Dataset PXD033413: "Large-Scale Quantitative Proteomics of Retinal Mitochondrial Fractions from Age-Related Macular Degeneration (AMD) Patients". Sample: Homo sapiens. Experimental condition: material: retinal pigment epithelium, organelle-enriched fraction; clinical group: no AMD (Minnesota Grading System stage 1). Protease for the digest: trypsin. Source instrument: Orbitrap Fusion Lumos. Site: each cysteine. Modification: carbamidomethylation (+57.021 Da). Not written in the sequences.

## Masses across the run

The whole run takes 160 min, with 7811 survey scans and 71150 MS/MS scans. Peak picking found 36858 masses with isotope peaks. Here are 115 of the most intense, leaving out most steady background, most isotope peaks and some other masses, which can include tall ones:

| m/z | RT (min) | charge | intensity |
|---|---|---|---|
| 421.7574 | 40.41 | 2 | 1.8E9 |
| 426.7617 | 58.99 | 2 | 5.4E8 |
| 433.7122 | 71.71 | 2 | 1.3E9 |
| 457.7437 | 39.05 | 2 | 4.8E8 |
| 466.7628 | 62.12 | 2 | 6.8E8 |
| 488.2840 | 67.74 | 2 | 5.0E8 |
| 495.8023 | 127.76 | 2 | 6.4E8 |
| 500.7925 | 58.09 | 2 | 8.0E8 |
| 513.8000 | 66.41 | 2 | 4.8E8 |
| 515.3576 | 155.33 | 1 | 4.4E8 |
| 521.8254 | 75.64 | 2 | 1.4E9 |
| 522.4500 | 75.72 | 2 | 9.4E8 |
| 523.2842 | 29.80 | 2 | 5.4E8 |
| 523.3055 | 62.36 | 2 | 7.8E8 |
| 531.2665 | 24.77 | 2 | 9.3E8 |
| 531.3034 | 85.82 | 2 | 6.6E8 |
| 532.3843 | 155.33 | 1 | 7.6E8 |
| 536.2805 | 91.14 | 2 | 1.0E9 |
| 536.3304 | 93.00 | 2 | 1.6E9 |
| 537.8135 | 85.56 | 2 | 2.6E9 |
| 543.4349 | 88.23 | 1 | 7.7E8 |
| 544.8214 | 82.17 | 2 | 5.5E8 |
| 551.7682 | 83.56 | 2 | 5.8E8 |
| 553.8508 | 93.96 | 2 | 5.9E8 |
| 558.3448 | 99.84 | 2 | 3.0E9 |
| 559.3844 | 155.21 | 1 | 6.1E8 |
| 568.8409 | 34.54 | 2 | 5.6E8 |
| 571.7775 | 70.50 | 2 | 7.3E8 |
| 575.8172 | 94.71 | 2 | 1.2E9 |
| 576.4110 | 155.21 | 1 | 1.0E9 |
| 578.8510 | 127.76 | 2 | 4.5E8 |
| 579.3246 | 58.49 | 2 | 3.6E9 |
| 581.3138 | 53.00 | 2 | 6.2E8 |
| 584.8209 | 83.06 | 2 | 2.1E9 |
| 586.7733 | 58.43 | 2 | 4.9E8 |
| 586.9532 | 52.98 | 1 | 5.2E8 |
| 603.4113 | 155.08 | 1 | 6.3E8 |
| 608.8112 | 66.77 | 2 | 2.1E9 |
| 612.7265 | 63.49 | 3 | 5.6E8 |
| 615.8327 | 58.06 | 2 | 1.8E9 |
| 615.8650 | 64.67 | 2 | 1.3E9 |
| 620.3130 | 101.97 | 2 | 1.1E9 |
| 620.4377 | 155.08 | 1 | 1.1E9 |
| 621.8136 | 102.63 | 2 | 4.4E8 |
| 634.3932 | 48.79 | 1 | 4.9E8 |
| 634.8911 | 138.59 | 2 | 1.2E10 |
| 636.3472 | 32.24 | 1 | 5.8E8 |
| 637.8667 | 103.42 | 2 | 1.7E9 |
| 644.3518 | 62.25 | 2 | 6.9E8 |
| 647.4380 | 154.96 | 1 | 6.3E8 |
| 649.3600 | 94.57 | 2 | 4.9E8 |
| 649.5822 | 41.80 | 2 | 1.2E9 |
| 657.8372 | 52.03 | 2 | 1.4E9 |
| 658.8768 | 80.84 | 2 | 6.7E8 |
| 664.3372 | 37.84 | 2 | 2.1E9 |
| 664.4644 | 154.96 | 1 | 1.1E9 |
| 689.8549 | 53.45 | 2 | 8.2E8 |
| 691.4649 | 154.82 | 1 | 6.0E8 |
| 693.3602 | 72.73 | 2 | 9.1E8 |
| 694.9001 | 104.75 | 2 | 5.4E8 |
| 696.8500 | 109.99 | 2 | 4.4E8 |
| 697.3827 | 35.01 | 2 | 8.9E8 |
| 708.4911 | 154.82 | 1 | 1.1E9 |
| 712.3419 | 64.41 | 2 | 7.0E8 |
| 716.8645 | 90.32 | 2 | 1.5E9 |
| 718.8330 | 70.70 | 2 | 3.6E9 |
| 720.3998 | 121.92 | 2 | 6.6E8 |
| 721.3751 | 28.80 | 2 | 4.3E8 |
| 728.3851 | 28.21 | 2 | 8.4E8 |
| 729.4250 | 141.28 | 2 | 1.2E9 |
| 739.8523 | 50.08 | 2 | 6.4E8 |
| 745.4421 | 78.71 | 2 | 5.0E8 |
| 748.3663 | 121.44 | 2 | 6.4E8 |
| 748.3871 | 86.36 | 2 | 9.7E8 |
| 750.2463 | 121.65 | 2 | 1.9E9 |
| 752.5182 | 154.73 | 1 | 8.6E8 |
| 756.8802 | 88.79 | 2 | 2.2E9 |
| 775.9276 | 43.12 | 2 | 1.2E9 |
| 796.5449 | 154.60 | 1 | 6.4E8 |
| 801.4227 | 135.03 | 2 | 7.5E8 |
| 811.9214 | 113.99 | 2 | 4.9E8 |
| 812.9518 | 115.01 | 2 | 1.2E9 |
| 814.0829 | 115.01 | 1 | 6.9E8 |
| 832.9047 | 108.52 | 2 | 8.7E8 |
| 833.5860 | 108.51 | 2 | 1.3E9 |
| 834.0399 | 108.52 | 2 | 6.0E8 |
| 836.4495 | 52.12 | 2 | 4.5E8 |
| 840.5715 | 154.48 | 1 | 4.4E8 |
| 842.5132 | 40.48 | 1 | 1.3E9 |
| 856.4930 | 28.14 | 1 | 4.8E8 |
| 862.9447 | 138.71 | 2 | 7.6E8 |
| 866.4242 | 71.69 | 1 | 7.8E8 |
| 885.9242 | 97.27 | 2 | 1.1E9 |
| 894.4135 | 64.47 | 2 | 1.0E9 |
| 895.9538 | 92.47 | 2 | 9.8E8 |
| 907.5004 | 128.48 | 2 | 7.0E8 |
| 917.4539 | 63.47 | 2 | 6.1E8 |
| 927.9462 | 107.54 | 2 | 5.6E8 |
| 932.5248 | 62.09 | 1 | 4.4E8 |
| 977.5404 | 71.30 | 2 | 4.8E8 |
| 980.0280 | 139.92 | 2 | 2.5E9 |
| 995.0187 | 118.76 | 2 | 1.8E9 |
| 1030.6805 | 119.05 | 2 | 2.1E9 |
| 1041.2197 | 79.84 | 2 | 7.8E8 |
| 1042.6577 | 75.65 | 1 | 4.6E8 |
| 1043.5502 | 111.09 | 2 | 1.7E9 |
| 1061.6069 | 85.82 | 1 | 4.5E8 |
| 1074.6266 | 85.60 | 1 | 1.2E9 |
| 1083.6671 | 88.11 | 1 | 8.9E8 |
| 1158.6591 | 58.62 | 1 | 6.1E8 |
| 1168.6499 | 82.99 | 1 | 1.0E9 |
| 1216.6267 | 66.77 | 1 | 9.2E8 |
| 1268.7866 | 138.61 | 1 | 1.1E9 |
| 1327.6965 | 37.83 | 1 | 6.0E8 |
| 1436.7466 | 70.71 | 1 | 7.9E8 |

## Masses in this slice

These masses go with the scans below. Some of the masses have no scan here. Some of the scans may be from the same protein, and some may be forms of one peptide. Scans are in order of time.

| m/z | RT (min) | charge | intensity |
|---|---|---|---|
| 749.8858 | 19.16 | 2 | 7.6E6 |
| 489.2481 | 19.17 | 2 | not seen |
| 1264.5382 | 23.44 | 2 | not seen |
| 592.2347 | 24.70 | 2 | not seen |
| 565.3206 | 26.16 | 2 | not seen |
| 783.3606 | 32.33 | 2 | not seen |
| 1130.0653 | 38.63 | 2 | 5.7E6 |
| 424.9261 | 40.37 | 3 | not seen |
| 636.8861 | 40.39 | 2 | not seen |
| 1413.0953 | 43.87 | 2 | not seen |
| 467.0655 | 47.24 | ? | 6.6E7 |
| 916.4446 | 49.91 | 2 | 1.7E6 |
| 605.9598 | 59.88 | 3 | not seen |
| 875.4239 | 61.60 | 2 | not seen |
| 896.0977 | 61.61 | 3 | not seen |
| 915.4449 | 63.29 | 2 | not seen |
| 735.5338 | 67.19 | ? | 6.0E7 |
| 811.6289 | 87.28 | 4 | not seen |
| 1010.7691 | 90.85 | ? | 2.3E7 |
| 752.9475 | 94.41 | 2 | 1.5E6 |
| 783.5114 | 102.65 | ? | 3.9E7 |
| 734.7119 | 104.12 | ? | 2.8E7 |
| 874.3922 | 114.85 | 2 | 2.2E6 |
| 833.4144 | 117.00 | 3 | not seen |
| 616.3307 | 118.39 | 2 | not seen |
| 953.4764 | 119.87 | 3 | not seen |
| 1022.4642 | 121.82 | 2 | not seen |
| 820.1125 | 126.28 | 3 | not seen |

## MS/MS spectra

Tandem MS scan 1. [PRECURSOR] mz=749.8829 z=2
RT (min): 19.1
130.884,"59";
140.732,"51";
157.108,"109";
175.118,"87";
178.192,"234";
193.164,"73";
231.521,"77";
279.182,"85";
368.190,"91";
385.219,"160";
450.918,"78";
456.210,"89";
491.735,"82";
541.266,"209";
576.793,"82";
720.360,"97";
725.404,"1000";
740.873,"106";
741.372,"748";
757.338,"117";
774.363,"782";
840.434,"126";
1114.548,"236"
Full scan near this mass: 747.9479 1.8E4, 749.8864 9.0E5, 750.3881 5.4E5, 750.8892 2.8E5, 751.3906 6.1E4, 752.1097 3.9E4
Peptide call: RVEHHDHAVVSGR, 99%
Peak annotations: 725.404 is y7 | 774.363 is b6 | 741.372 is p-NH3 2+ | 1114.548 is y10 | 541.266 is b9 2+ | 385.219 is b3 | 840.434 is y8 | 757.338 is b6-NH3 | 157.108 is y1-H2O | 740.873 is p-H2O 2+ | 368.190 is b3-NH3 | 456.210 is b7 2+ | 175.118 is y1 | 491.735 is b8 2+

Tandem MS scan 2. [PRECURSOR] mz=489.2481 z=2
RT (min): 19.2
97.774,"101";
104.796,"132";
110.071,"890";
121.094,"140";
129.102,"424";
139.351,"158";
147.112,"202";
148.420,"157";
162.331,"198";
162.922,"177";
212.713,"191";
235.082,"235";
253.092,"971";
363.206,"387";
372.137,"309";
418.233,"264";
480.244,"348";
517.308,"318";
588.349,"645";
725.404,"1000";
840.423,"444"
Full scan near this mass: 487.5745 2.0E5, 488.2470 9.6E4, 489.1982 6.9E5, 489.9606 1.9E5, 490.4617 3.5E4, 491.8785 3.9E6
Against scan 1, the neutral mass is about 521.27 Da lighter. The peaks in common include that scan's y7 and y8. Shifted by that mass: that scan's b6 to 253.092 (b2 here).
Peptide call: HDHAVVSGR, 99%
Peak annotations: 725.404 is y7 | 253.092 is b2 | 110.071 is immonium H | 588.349 is y6 | 840.423 is y8 | 363.206 is y7 2+ | 480.244 is p-H2O 2+ | 517.308 is y5 | 372.137 is b3-H2O | 235.082 is b2-H2O

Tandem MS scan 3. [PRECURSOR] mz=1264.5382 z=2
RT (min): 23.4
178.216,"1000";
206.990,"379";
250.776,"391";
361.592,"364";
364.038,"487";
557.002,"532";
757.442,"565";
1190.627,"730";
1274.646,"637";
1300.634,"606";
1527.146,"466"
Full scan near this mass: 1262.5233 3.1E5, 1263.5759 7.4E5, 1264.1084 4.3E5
Peptide call: CSDGWSFDATTLDDNGTMLFFK, 45%
Peak annotations: 1300.634 is y11

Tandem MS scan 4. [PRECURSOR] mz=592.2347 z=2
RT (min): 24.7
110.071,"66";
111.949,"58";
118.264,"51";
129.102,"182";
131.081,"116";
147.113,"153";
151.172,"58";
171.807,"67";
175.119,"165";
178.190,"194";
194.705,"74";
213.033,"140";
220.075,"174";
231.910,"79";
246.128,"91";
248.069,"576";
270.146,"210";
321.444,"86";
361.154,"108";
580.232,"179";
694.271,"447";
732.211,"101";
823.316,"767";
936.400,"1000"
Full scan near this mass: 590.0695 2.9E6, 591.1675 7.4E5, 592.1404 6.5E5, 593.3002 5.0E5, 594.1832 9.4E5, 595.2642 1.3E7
Peptide call: SCLENNCMR, 99%
Peak annotations: 936.400 is y7 | 823.316 is y6 | 248.069 is b2 | 694.271 is y5 | 580.232 is y4 | 220.075 is a2 | 175.119 is y1 | 361.154 is b3

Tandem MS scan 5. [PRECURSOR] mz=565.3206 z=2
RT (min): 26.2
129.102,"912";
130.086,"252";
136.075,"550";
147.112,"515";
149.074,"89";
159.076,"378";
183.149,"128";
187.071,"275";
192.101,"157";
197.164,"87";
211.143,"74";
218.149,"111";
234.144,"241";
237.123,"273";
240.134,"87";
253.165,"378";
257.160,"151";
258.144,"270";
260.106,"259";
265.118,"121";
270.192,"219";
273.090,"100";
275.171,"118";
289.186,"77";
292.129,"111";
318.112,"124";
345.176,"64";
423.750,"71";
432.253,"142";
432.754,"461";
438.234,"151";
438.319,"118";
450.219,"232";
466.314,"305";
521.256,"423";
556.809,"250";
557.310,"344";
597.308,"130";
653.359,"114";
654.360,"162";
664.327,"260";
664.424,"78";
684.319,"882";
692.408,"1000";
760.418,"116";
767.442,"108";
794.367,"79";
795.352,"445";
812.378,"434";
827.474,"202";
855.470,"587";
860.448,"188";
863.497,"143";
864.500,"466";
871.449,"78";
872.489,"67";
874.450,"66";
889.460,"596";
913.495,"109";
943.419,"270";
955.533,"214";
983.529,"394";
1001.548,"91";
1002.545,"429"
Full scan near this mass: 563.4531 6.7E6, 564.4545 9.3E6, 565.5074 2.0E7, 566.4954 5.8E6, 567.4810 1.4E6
Peptide call: IRPVPEYQK, 99%
Peak annotations: 692.408 is b6 | 129.102 is y1-H2O | 855.470 is b7 | 136.075 is immonium Y | 147.112 is y1 | 983.529 is b8 | 253.165 is b2-NH3 | 557.310 is p-NH3 2+ isotope | 466.314 is b4 | 258.144 is y2-NH3 | 664.327 is y5 | 130.086 is y1-NH3 | 556.809 is p-NH3 2+ | 270.192 is b2 | 955.533 is a8 | 827.474 is a7 | 860.448 is y7 | 438.234 is y3 | 257.160 is y2-H2O | 275.171 is y2 | 438.319 is a4
Apparently also in the isolation window: KIEQELTAAK (2+, m/z 565.82): 218.149 is y2 | 289.186 is y3 | 760.418 is y7 | 889.460 is y8 | 913.495 is b8 | 1002.545 is y9

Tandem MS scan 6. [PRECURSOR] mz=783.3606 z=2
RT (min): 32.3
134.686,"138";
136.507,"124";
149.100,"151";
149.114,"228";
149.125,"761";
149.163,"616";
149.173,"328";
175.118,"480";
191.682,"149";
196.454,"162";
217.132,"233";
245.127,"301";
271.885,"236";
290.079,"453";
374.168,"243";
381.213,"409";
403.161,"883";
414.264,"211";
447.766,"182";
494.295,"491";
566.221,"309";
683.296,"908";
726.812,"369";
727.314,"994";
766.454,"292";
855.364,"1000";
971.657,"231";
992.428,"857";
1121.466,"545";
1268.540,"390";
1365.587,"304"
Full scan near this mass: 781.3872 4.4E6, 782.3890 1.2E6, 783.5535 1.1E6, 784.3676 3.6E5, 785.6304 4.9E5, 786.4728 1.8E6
Peptide call: ISPFEHQTYCQR, 99%
Peak annotations: 855.364 is y6 | 727.314 is y5 | 683.296 is y10 2+ | 992.428 is y7 | 1121.466 is y8 | 175.118 is y1 | 1268.540 is y9 | 726.812 is y11 2+ | 1365.587 is y10 | 245.127 is int. PF | 374.168 is int. PFE | 217.132 is int. PF-CO

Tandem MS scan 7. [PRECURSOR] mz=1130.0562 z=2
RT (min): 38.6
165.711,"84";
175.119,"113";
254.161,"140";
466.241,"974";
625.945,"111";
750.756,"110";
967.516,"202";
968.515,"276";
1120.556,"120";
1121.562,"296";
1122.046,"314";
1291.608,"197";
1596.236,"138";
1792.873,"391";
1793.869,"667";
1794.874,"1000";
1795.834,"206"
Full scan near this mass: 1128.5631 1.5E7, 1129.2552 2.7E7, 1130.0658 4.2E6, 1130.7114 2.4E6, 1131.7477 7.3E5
Peptide call: unassigned

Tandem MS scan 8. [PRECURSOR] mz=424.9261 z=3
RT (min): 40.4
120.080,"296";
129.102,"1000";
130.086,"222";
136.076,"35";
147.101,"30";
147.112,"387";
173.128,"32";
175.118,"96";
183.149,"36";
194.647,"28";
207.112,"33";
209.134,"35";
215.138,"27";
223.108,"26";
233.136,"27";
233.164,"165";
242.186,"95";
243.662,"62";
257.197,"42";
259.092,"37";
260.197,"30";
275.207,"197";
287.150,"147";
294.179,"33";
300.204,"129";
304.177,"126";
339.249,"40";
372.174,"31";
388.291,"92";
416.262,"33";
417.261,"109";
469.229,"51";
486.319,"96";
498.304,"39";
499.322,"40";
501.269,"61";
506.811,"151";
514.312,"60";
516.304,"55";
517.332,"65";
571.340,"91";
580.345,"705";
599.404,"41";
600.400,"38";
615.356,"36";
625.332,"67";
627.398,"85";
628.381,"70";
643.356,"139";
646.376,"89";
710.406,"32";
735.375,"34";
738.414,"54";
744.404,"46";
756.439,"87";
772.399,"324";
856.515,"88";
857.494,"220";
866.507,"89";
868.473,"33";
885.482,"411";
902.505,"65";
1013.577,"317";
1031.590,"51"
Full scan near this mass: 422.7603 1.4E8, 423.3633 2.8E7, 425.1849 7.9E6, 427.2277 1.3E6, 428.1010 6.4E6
Peptide call: LFRPIEELKK, 99%
Peak annotations: 129.102 is y1-H2O | 580.345 is y9 2+ | 885.482 is b7 | 147.112 is y1 | 120.080 is immonium F | 130.086 is y1-NH3 | 275.207 is y2 | 233.164 is a2 | 506.811 is y8 2+ | 304.177 is int. FR | 417.261 is b3 | 486.319 is a4 | 242.186 is int. LK | 388.291 is y3 | 571.340 is y9-H2O 2+ | 646.376 is y5 | 856.515 is y7 | 756.439 is b6 | 627.398 is b5 | 517.332 is y4 | 514.312 is b4 | 469.229 is int. PIEE | 257.197 is y2-H2O | 599.404 is a5 | 499.322 is y4-H2O | 259.092 is int. EE | 209.134 is b3 2+ | 710.406 is int. PIEELK | 372.174 is int. IEE | 194.647 is y3 2+

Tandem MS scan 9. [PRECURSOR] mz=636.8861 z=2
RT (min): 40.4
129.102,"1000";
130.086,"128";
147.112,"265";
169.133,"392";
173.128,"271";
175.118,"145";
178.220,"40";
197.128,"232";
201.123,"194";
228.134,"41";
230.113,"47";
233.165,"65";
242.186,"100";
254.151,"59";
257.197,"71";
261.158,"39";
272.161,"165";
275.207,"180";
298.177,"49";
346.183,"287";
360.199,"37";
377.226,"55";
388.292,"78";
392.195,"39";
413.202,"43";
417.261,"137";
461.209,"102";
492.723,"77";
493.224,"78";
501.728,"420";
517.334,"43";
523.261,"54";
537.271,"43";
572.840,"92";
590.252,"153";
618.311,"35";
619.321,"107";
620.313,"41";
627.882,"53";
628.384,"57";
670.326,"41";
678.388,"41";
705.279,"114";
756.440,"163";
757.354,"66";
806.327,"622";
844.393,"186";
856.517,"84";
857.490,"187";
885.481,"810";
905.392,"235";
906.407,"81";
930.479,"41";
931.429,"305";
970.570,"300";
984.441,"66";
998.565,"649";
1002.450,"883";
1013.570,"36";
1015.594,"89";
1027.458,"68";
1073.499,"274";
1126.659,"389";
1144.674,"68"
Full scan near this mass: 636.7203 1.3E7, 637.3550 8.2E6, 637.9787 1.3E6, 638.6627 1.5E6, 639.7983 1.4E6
Same neutral mass as scan 8, in a different charge state and at about the same time. The peaks in common include that scan's b3, b6, b7, y1, y2, y3, y4 and y7.
Peptide call: LFRPIEELKK, 99%
Peak annotations: 129.102 is y1-H2O | 885.481 is b7 | 998.565 is b8 | 1126.659 is b9 | 970.570 is a8 | 147.112 is y1 | 857.490 is a7 | 275.207 is y2 | 756.440 is b6 | 417.261 is b3 | 130.086 is y1-NH3 | 856.517 is y7 | 388.292 is y3 | 257.197 is y2-H2O | 233.165 is a2 | 628.384 is p-H2O 2+ isotope | 627.882 is p-H2O 2+ | 517.334 is y4 | 261.158 is b2
Apparently also in the isolation window: SLAASSSFYGQR (2+, m/z 637.31): 175.118 is y1 | 201.123 is b2 | 272.161 is b3 | 360.199 is y3 | 523.261 is y4 | 670.326 is y5 | 844.393 is y7 | 931.429 is y8 | 1073.499 is y10

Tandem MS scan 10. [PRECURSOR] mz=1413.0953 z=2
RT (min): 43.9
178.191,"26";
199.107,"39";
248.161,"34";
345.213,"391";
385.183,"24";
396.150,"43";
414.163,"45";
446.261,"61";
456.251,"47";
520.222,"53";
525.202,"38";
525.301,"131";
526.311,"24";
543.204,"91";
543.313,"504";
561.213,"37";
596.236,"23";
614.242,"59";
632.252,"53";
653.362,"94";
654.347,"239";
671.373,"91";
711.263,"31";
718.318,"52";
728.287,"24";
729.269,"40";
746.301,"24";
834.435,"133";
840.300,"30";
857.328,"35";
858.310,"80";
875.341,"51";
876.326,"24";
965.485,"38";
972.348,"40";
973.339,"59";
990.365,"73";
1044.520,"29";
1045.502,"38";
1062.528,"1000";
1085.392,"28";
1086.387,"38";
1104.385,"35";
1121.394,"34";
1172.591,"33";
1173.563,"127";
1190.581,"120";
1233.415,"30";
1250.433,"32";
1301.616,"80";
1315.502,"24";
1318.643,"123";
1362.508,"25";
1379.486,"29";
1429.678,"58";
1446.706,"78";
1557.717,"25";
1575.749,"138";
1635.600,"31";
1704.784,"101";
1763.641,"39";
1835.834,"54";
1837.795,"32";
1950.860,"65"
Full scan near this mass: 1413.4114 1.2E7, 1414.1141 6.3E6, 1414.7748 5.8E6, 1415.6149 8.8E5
Peptide call: GSGTEEANEDMEEQQQPMYQPTPTK, 99%
Peak annotations: 1062.528 is y9 | 543.313 is y5 | 345.213 is y3 | 654.347 is y6-NH3 | 1575.749 is y13 | 834.435 is y7 | 525.301 is y5-H2O | 1173.563 is y10-NH3 | 1318.643 is y11 | 1190.581 is y10 | 1704.784 is y14 | 653.362 is y6-H2O | 543.204 is b6-H2O | 671.373 is y6 | 1301.616 is y11-NH3 | 858.310 is b9-NH3 | 1446.706 is y12 | 990.365 is b10 | 1950.860 is y16 | 446.261 is y4 | 614.242 is b7-H2O | 973.339 is b10-NH3 | 1429.678 is y12-NH3 | 1835.834 is y15 | 520.222 is int. QPMY | 632.252 is b7 | 718.318 is int. PMYQPT | 875.341 is b9 | 414.163 is b5-H2O | 729.269 is b8-NH3 | 972.348 is b10-H2O | 199.107 is int. PT | 1763.641 is b16 | 1045.502 is y9-NH3 | 965.485 is y8 | 561.213 is b6 | 1104.385 is b11-NH3 | 857.328 is b9-H2O | 1121.394 is b11 | 248.161 is y2 | 1172.591 is y10-H2O | 1250.433 is b12 | 1635.600 is b15 | 1233.415 is b12-NH3 | 1044.520 is y9-H2O | 1379.486 is b13 | 1557.717 is y13-H2O | 728.287 is b8-H2O | 746.301 is b8 | 385.183 is int. QQQ

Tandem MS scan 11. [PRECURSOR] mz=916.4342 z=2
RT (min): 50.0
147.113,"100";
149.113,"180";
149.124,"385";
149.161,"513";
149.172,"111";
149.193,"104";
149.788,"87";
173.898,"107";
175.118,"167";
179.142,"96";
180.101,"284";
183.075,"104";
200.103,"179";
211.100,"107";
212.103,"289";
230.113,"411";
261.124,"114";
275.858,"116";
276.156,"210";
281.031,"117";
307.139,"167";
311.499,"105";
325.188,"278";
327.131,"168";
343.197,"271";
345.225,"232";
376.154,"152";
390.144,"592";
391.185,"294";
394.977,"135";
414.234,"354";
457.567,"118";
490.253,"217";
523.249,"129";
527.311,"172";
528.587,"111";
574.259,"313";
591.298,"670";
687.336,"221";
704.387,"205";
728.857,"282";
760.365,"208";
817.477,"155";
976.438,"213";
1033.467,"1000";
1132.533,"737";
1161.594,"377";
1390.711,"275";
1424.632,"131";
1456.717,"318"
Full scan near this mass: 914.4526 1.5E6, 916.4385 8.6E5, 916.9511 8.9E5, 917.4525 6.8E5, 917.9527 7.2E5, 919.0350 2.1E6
Peptide call: IM(+15.99)DPNIVGSEHYDVAR, 99%
Peak annotations: 1033.467 is y9 | 1132.533 is y10 | 1456.717 is y13 | 728.857 is y13 2+ | 325.188 is int. PNI | 345.225 is y3 | 976.438 is y8 | 760.365 is y6 | 327.131 is int. DPN | 175.118 is y1 | 376.154 is b3 | 523.249 is b5-CH4SO | 261.124 is b2

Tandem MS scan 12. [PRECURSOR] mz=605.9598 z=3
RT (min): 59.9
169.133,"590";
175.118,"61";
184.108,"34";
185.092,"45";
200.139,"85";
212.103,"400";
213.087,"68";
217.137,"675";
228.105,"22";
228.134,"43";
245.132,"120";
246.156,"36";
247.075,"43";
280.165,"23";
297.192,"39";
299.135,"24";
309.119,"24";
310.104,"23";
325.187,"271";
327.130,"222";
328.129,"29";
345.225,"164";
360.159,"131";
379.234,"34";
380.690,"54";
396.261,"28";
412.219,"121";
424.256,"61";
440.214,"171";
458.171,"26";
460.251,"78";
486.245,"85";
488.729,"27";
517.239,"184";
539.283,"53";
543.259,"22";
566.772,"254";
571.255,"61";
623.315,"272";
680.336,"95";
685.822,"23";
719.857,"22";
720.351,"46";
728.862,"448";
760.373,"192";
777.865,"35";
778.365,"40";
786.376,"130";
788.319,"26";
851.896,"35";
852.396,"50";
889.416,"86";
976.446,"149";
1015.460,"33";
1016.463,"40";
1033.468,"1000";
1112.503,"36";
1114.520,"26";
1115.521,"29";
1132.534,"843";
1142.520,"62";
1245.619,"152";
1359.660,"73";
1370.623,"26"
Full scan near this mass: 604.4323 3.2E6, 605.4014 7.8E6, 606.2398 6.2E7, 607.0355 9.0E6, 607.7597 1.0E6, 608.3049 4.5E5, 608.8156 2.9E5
Relative to scan 11, the neutral mass is about 16.00 Da lighter. Shared peaks include that scan's y1, y3, y6, y8, y9, y10 and y13 2+. Moved by the same mass: scan 11's b2 to 245.132, b3 to 360.159.
Peptide call: IMDPNIVGSEHYDVAR, 99%
Peak annotations: 1033.468 is y9 | 1132.534 is y10 | 217.137 is a2 | 728.862 is y13 2+ | 212.103 is int. PN | 623.315 is y5 | 325.187 is int. PNI | 566.772 is y10 2+ | 327.130 is int. DPN | 760.373 is y6 | 517.239 is y9 2+ | 440.214 is int. DPNI | 345.225 is y3 | 1245.619 is y11 | 976.446 is y8 | 360.159 is b3 | 786.376 is y14 2+ | 245.132 is b2 | 680.336 is y12 2+ | 889.416 is y7 | 200.139 is int. NI-CO | 486.245 is y13 3+ | 460.251 is y4 | 1359.660 is y12 | 213.087 is int. DP | 175.118 is y1 | 424.256 is int. PNIV | 571.255 is b5 | 380.690 is y6 2+ | 852.396 is y15 2+ isotope | 720.351 is y13-NH3 2+ | 185.092 is int. DP-CO | 228.134 is int. NI | 247.075 is int. MD | 778.365 is y14-NH3 2+ isotope | 1016.463 is y9-H2O isotope | 246.156 is y2 | 777.865 is y14-NH3 2+ | 851.896 is y15 2+ | 184.108 is int. PN-CO | 1015.460 is y9-H2O | 1115.521 is y10-NH3 | 488.729 is y8 2+ | 458.171 is int. MDPN | 1114.520 is y10-H2O | 719.857 is y13-H2O 2+ | 543.259 is a5

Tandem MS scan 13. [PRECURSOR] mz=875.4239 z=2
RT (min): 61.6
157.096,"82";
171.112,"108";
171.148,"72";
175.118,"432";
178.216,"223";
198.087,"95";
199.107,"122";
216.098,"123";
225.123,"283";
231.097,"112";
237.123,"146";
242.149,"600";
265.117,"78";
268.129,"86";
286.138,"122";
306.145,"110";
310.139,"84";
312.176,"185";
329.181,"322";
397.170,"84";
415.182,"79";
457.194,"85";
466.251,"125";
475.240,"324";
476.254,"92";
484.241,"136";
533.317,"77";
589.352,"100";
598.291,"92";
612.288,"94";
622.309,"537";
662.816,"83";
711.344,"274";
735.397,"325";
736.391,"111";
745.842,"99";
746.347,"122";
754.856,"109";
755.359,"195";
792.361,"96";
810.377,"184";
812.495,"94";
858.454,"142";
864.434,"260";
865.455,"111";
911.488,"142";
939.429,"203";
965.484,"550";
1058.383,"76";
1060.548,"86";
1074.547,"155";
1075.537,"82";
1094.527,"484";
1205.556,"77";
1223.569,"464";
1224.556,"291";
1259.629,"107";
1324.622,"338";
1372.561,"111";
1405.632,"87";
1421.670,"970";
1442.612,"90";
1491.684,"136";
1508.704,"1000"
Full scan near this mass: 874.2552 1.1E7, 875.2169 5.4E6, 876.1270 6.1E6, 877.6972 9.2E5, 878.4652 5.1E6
Peptide call: IQSPTEETEIFYHR, 99%
Peak annotations: 1508.704 is y12 | 1421.670 is y11 | 242.149 is b2 | 965.484 is y7 | 622.309 is y4 | 1094.527 is y8 | 1223.569 is y9 | 175.118 is y1 | 1324.622 is y10 | 735.397 is y5 | 475.240 is y3 | 329.181 is b3 | 225.123 is b2-NH3 | 711.344 is y11 2+ | 864.434 is y6 | 755.359 is y12 2+ isotope | 312.176 is y2 | 810.377 is y13-NH3 2+ | 1491.684 is y12-NH3 | 216.098 is int. QS | 286.138 is int. SPT | 746.347 is y12-NH3 2+ | 199.107 is int. PT | 231.097 is int. TE | 754.856 is y12 2+ | 171.112 is int. PT-CO | 745.842 is y12-H2O 2+ | 198.087 is int. QS-H2O | 612.288 is y9 2+ | 268.129 is int. SPT-H2O | 457.194 is int. PTEE | 662.816 is y10 2+ | 415.182 is int. SPTE | 1205.556 is y9-H2O

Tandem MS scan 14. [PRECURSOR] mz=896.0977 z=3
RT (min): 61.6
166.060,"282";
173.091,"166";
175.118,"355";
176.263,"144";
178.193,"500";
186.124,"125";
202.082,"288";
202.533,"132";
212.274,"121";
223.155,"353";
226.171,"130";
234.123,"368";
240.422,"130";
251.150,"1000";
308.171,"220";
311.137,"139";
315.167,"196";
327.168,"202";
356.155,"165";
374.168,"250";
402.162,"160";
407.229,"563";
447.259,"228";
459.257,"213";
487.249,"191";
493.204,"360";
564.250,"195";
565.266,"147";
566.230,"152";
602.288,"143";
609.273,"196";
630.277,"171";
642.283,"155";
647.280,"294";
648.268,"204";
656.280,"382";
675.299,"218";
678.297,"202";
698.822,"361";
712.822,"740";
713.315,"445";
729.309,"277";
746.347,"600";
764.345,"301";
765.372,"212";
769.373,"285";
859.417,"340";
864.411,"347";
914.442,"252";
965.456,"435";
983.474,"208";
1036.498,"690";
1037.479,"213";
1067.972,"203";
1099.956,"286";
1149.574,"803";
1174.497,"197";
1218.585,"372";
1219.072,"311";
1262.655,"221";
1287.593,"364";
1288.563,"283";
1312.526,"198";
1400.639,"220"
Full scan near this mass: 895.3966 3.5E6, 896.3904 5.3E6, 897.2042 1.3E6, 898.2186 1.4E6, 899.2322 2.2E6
Peptide call: IHGLDWHPDSEHILATSSQDNSVK, 90%
Peak annotations: 251.150 is b2 | 1149.574 is y11 | 712.822 is b12 2+ | 1036.498 is y10 | 965.456 is y9 | 1218.585 is y22 2+ | 1287.593 is b11 | 223.155 is a2 | 864.411 is y8 | 859.417 is b7 | 769.373 is b13 2+ | 914.442 is y17 2+ | 447.259 is y4 | 1262.655 is y12 | 308.171 is b3

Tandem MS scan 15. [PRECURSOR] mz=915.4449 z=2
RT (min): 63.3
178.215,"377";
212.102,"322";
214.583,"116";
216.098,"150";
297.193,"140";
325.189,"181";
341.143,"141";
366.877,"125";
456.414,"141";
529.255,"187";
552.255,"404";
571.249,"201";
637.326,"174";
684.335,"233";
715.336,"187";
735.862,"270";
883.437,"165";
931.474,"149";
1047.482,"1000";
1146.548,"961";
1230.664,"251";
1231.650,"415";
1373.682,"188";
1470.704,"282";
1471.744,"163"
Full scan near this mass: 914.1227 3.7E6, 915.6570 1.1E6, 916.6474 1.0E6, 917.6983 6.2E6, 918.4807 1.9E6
Peptide call: unassigned

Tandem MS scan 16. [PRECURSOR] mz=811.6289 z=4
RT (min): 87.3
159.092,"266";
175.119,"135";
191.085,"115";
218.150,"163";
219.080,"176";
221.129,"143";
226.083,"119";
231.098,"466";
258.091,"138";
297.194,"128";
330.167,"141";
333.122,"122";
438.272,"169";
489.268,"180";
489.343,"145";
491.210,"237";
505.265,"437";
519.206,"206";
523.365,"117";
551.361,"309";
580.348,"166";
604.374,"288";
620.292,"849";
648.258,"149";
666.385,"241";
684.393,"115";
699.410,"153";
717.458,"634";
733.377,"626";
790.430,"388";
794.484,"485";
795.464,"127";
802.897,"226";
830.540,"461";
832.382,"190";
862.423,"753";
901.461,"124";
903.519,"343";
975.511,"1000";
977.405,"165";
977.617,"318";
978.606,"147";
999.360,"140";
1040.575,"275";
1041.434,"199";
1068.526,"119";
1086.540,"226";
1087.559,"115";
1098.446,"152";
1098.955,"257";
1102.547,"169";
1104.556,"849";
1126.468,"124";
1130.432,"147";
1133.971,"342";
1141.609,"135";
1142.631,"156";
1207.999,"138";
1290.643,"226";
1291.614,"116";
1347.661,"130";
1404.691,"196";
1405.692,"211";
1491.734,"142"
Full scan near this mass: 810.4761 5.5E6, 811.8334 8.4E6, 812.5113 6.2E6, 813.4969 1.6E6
Peptide call: NQCTDHGADMISIHNEEENAFILDTLKK, 90%
Peak annotations: 717.458 is y6 | 830.540 is y7 | 1133.971 is b20 2+ | 977.617 is y8 | 604.374 is y5 | 1098.955 is b19 2+ isotope | 1041.434 is b18 2+ | 1098.446 is b19 2+ | 1130.432 is b10 | 489.343 is y4 | 999.360 is b9 | 226.083 is b2-NH3

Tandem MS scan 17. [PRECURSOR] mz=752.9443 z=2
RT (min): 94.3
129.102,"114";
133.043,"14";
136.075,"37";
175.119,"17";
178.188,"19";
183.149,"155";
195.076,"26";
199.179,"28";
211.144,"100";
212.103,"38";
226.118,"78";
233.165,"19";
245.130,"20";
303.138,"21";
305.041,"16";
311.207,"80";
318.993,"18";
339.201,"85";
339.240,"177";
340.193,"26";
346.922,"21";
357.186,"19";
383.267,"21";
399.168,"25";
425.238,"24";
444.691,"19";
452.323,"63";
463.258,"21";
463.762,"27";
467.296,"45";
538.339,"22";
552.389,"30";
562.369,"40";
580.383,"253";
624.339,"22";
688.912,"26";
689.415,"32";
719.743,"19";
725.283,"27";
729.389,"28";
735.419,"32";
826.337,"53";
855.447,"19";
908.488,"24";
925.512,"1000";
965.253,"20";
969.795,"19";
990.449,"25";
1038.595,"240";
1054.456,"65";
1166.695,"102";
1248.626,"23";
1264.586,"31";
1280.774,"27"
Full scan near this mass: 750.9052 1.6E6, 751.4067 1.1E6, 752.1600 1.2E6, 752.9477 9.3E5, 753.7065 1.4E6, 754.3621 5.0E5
Peptide call: GAPIKIPVGPETLGR, 99%
Peak annotations: 925.512 is y9 | 580.383 is b6 | 1038.595 is y10 | 339.240 is int. PIK | 183.149 is int. PI-CO | 1166.695 is y11 | 211.144 is int. PI | 339.201 is b4 | 311.207 is a4 | 226.118 is b3 | 452.323 is int. PIKI | 467.296 is b5 | 562.369 is b6-H2O | 689.415 is y13 2+ isotope | 552.389 is a6 | 729.389 is y7 | 688.912 is y13 2+ | 908.488 is y9-NH3 | 463.258 is y9 2+ | 175.119 is y1

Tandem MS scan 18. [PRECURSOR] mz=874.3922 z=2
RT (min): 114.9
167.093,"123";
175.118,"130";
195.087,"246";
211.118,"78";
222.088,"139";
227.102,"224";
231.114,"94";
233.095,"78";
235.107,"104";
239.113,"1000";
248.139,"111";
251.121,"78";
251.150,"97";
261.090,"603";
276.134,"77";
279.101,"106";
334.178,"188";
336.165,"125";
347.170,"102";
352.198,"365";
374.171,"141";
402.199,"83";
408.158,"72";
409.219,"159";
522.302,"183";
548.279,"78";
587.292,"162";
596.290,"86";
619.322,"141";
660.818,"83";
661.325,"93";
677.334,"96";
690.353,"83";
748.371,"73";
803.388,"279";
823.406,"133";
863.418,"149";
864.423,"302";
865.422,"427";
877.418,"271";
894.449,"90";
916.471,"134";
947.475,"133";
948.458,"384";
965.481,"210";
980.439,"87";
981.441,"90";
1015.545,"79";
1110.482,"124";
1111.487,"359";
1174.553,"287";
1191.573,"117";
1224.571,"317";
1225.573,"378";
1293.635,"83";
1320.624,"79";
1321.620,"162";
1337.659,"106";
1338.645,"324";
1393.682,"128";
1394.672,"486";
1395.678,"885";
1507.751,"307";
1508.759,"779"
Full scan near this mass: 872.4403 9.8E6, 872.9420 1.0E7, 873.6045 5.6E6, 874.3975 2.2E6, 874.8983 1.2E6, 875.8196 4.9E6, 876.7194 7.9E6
Peptide call: QFAPIHAEAPEFMEM, 99%
Peak annotations: 261.090 is y2-H2O | 948.458 is b9-NH3 | 1338.645 is b12 | 1174.553 is b11-NH3 | 877.418 is b8-NH3 | 965.481 is b9 | 1321.620 is b12-NH3 | 587.292 is b11-H2O 2+ | 374.171 is int. PEF | 619.322 is int. PIHAEA | 947.475 is b9-H2O | 1191.573 is b11 | 248.139 is a2 | 279.101 is y2 | 347.170 is b3 | 677.334 is b6-NH3 | 661.325 is b12-H2O 2+ isotope | 894.449 is b8 | 596.290 is b11 2+ | 660.818 is b12-H2O 2+ | 1320.624 is b12-H2O | 548.279 is int. PIHAE | 276.134 is b2 | 748.371 is b7-NH3 | 408.158 is int. EFM

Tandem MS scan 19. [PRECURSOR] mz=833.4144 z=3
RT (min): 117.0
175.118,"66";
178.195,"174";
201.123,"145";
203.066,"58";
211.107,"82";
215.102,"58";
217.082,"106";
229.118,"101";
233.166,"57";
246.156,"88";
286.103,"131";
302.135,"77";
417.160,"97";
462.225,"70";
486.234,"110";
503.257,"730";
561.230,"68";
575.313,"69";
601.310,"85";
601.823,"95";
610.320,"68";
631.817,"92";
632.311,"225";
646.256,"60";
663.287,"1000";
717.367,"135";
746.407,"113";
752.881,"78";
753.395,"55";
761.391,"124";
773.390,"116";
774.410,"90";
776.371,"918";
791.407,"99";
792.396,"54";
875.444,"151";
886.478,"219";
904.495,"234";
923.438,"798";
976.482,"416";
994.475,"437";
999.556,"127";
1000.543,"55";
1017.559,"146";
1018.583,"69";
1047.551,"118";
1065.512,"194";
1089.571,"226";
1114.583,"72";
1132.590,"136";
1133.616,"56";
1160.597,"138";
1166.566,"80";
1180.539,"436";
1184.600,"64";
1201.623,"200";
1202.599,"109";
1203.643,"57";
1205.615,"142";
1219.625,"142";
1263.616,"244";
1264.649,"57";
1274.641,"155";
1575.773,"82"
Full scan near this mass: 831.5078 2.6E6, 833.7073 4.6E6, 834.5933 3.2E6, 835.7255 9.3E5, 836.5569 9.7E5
Peptide call: EVGTPHGIILDSVDAAFICPGSSR, 99%
Peak annotations: 663.287 is y6 | 776.371 is y7 | 923.438 is y8 | 503.257 is y5 | 994.475 is y9 | 1180.539 is y11 | 904.495 is b9 | 886.478 is b9-H2O | 1201.623 is b12-H2O | 1065.512 is y10 | 1017.559 is b10 | 201.123 is a2 | 1219.625 is b12 | 1132.590 is b11 | 717.367 is b14 2+ | 999.556 is b10-H2O | 773.390 is b8-H2O | 486.234 is y5-NH3 | 229.118 is b2 | 791.407 is b8 | 417.160 is int. DSVD | 601.310 is b12-H2O 2+ | 211.107 is b2-H2O | 752.881 is b15 2+ | 302.135 is int. DSV | 1114.583 is b11-H2O | 462.225 is y8 2+ | 610.320 is b12 2+ | 175.118 is y1 | 646.256 is y6-NH3 | 215.102 is int. VD | 203.066 is int. DS
Apparently also in the isolation window: ETYNALTNWLTDAR (2+, m/z 834.40): 246.156 is y2 | 575.313 is y5 | 761.391 is y6 | 976.482 is y8 | 1089.571 is y9 | 1160.597 is y10 | 1274.641 is y11

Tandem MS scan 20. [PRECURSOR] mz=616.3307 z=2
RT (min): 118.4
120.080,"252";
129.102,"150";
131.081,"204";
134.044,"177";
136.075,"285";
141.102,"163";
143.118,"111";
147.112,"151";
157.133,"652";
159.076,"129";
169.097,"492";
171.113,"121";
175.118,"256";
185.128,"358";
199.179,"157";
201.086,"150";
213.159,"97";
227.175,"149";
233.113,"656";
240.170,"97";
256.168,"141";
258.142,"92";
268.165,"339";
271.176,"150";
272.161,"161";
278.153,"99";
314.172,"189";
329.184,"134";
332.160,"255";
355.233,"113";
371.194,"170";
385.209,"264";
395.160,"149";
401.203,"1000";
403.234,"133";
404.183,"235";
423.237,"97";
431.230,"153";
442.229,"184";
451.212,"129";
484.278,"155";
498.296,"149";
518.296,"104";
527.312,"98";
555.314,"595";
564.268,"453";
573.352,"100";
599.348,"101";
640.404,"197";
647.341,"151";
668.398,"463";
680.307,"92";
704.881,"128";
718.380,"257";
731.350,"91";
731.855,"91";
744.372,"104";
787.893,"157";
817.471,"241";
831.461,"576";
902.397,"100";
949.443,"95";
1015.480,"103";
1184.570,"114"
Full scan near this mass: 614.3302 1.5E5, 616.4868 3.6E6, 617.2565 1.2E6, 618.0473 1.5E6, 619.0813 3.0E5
Peptide call: AIAELGIYPAVD, 99%
Peak annotations: 401.203 is y4 | 233.113 is y2 | 157.133 is a2 | 555.314 is b6 | 831.461 is b8 | 169.097 is int. PA | 668.398 is b7 | 564.268 is y5 | 185.128 is b2 | 268.165 is int. PAV | 136.075 is immonium Y | 385.209 is b4 | 332.160 is int. YPA | 640.404 is a7 | 314.172 is int. IAE | 134.044 is y1 | 371.194 is int. AELG | 141.102 is int. PA-CO | 431.230 is int. GIYP | 201.086 is int. AE | 498.296 is b5 | 256.168 is b3 | 171.113 is int. LG | 143.118 is int. LG-CO

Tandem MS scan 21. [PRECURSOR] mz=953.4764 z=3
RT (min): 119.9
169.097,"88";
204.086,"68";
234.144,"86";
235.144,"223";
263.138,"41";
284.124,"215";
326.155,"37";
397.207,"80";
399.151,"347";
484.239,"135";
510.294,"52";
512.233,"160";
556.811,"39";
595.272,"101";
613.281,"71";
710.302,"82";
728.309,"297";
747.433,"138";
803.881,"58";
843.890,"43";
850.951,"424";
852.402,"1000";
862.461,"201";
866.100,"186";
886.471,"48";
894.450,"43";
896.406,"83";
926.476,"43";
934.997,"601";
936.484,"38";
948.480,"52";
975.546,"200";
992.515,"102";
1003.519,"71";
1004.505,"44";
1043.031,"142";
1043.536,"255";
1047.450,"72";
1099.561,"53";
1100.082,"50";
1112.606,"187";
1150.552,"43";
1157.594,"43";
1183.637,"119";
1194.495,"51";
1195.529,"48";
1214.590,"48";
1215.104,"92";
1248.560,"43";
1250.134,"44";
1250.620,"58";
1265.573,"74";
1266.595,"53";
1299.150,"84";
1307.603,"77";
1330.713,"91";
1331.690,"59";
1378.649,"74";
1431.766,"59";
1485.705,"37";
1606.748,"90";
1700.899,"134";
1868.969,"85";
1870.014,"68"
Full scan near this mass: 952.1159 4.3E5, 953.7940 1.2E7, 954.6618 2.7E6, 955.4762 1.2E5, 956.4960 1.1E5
Peptide call: YVPADDLTDPAPATTFAHLDATTVLSR, 99%
Peak annotations: 934.997 is y18 2+ | 850.951 is y16 2+ | 399.151 is int. PADD | 1043.536 is y20 2+ isotope | 235.144 is a2 | 284.124 is int. PAD | 862.461 is y8 | 975.546 is y9 | 1112.606 is y10 | 866.100 is y25 3+ | 512.233 is int. PADDL | 1043.031 is y20 2+ | 747.433 is y7 | 1700.899 is y16 | 1183.637 is y11 | 992.515 is y19 2+ | 1330.713 is y12 | 1868.969 is y18 | 1299.150 is b25 2+ | 613.281 is int. PADDLT | 1431.766 is y13 | 1099.561 is y21 2+ | 1214.590 is y23 2+ | 886.471 is y17 2+ | 1250.134 is y24 2+ | 926.476 is y18-NH3 2+ | 263.138 is b2 | 556.811 is y10 2+

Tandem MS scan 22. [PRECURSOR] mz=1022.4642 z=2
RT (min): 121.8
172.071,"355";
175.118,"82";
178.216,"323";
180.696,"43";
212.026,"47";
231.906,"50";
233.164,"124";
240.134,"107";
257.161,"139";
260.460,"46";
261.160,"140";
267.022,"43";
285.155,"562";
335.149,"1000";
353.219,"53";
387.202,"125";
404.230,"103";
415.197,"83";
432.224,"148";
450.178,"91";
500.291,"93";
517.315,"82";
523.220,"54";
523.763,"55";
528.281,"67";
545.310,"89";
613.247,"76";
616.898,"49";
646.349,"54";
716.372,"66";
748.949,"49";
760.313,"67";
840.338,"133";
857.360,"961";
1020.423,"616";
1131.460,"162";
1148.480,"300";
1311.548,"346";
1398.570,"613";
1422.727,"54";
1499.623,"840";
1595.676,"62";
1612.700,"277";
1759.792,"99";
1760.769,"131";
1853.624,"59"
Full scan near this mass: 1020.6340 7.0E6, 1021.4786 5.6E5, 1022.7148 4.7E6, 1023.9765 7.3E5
Peptide call: GNIFLTSYQYPFYDCR, 99%
Peak annotations: 335.149 is y2 | 857.360 is y6 | 1499.623 is y11 | 1020.423 is y7 | 1398.570 is y10 | 285.155 is b3 | 172.071 is b2 | 1311.548 is y9 | 1148.480 is y8 | 1612.700 is y12 | 1131.460 is y8-NH3 | 432.224 is b4 | 261.160 is int. IF | 257.161 is a3 | 840.338 is y6-NH3 | 233.164 is int. IF-CO | 404.230 is a4 | 1759.792 is y13 | 450.178 is y3 | 545.310 is b5 | 415.197 is b4-NH3 | 175.118 is y1 | 517.315 is a5 | 613.247 is y4 | 760.313 is y5 | 528.281 is b5-NH3 | 716.372 is b7-NH3 | 1595.676 is y12-NH3 | 646.349 is b6 | 523.220 is int. PFYD

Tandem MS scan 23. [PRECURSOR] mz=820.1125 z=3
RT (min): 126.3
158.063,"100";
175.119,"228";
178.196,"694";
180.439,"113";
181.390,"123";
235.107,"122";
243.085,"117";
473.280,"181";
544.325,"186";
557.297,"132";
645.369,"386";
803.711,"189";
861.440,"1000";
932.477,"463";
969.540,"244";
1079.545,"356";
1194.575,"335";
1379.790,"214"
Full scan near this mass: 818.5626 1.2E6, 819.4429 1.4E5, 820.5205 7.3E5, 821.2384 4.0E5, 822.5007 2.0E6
Peptide call: GLVGTVTKPVAGALDFASETAQAVR, 90%
Peak annotations: 861.440 is y8 | 932.477 is y9 | 645.369 is y6 | 1079.545 is y10 | 1194.575 is y11 | 175.119 is y1 | 1379.790 is b15 | 544.325 is y5 | 473.280 is y4

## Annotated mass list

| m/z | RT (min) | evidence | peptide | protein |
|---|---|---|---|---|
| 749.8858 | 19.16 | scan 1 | RVEHHDHAVVSGR | AIFM1 |
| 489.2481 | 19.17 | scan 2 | HDHAVVSGR | AIFM1 |
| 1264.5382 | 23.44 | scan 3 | CSDGWSFDATTLDDNGTMLFFK (only a guess) | HPX, if the peptide is right |
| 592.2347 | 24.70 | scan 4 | SCLENNCMR | CLUL1 |
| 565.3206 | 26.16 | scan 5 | IRPVPEYQK | AGPS |
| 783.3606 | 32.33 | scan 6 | ISPFEHQTYCQR | MAPK3 (or a close relative) |
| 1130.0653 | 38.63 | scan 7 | unlabelled | - |
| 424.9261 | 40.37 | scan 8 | LFRPIEELKK | SIL1 |
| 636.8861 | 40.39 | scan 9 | LFRPIEELKK | SIL1 |
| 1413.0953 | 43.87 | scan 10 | GSGTEEANEDMEEQQQPMYQPTPTK | SLC7A8 |
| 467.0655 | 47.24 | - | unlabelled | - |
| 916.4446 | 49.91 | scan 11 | IM(+15.99)DPNIVGSEHYDVAR | ATP5F1B |
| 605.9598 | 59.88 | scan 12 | IMDPNIVGSEHYDVAR | ATP5F1B |
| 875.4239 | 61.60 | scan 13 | IQSPTEETEIFYHR | SFXN4 |
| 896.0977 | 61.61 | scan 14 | IHGLDWHPDSEHILATSSQDNSVK | WDR59 |
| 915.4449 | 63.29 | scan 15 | unlabelled | - |
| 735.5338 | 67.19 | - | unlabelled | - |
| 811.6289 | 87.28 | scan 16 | NQCTDHGADMISIHNEEENAFILDTLKK | CD302 (or a close relative) |
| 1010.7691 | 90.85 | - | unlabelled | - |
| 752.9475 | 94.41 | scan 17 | GAPIKIPVGPETLGR | ATP5F1B |
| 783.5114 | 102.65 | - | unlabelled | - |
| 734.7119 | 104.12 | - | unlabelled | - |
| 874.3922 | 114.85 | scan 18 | QFAPIHAEAPEFMEM | ATP5F1B |
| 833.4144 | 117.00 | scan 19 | EVGTPHGIILDSVDAAFICPGSSR | HPX |
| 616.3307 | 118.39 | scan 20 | AIAELGIYPAVD | ATP5F1B |
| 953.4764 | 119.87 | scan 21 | YVPADDLTDPAPATTFAHLDATTVLSR | ATP5F1B |
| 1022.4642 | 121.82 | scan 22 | GNIFLTSYQYPFYDCR | PLXNB2 |
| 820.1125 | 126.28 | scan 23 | GLVGTVTKPVAGALDFASETAQAVR | VPS13D |

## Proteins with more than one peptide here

- Scans 1 and 2: 2 peptides of Apoptosis-inducing factor 1, mitochondrial (AIFM1, O95831). These scans cover residues 451-463 of its 613 residues.
- Scans 11, 12, 17, 18, 20 and 21: 5 peptides of ATP synthase F(1) complex subunit beta, mitochondrial (ATP5F1B, P06576). These scans cover residues 129-143, 162-176, 361-399 and 407-422 of its 529 residues.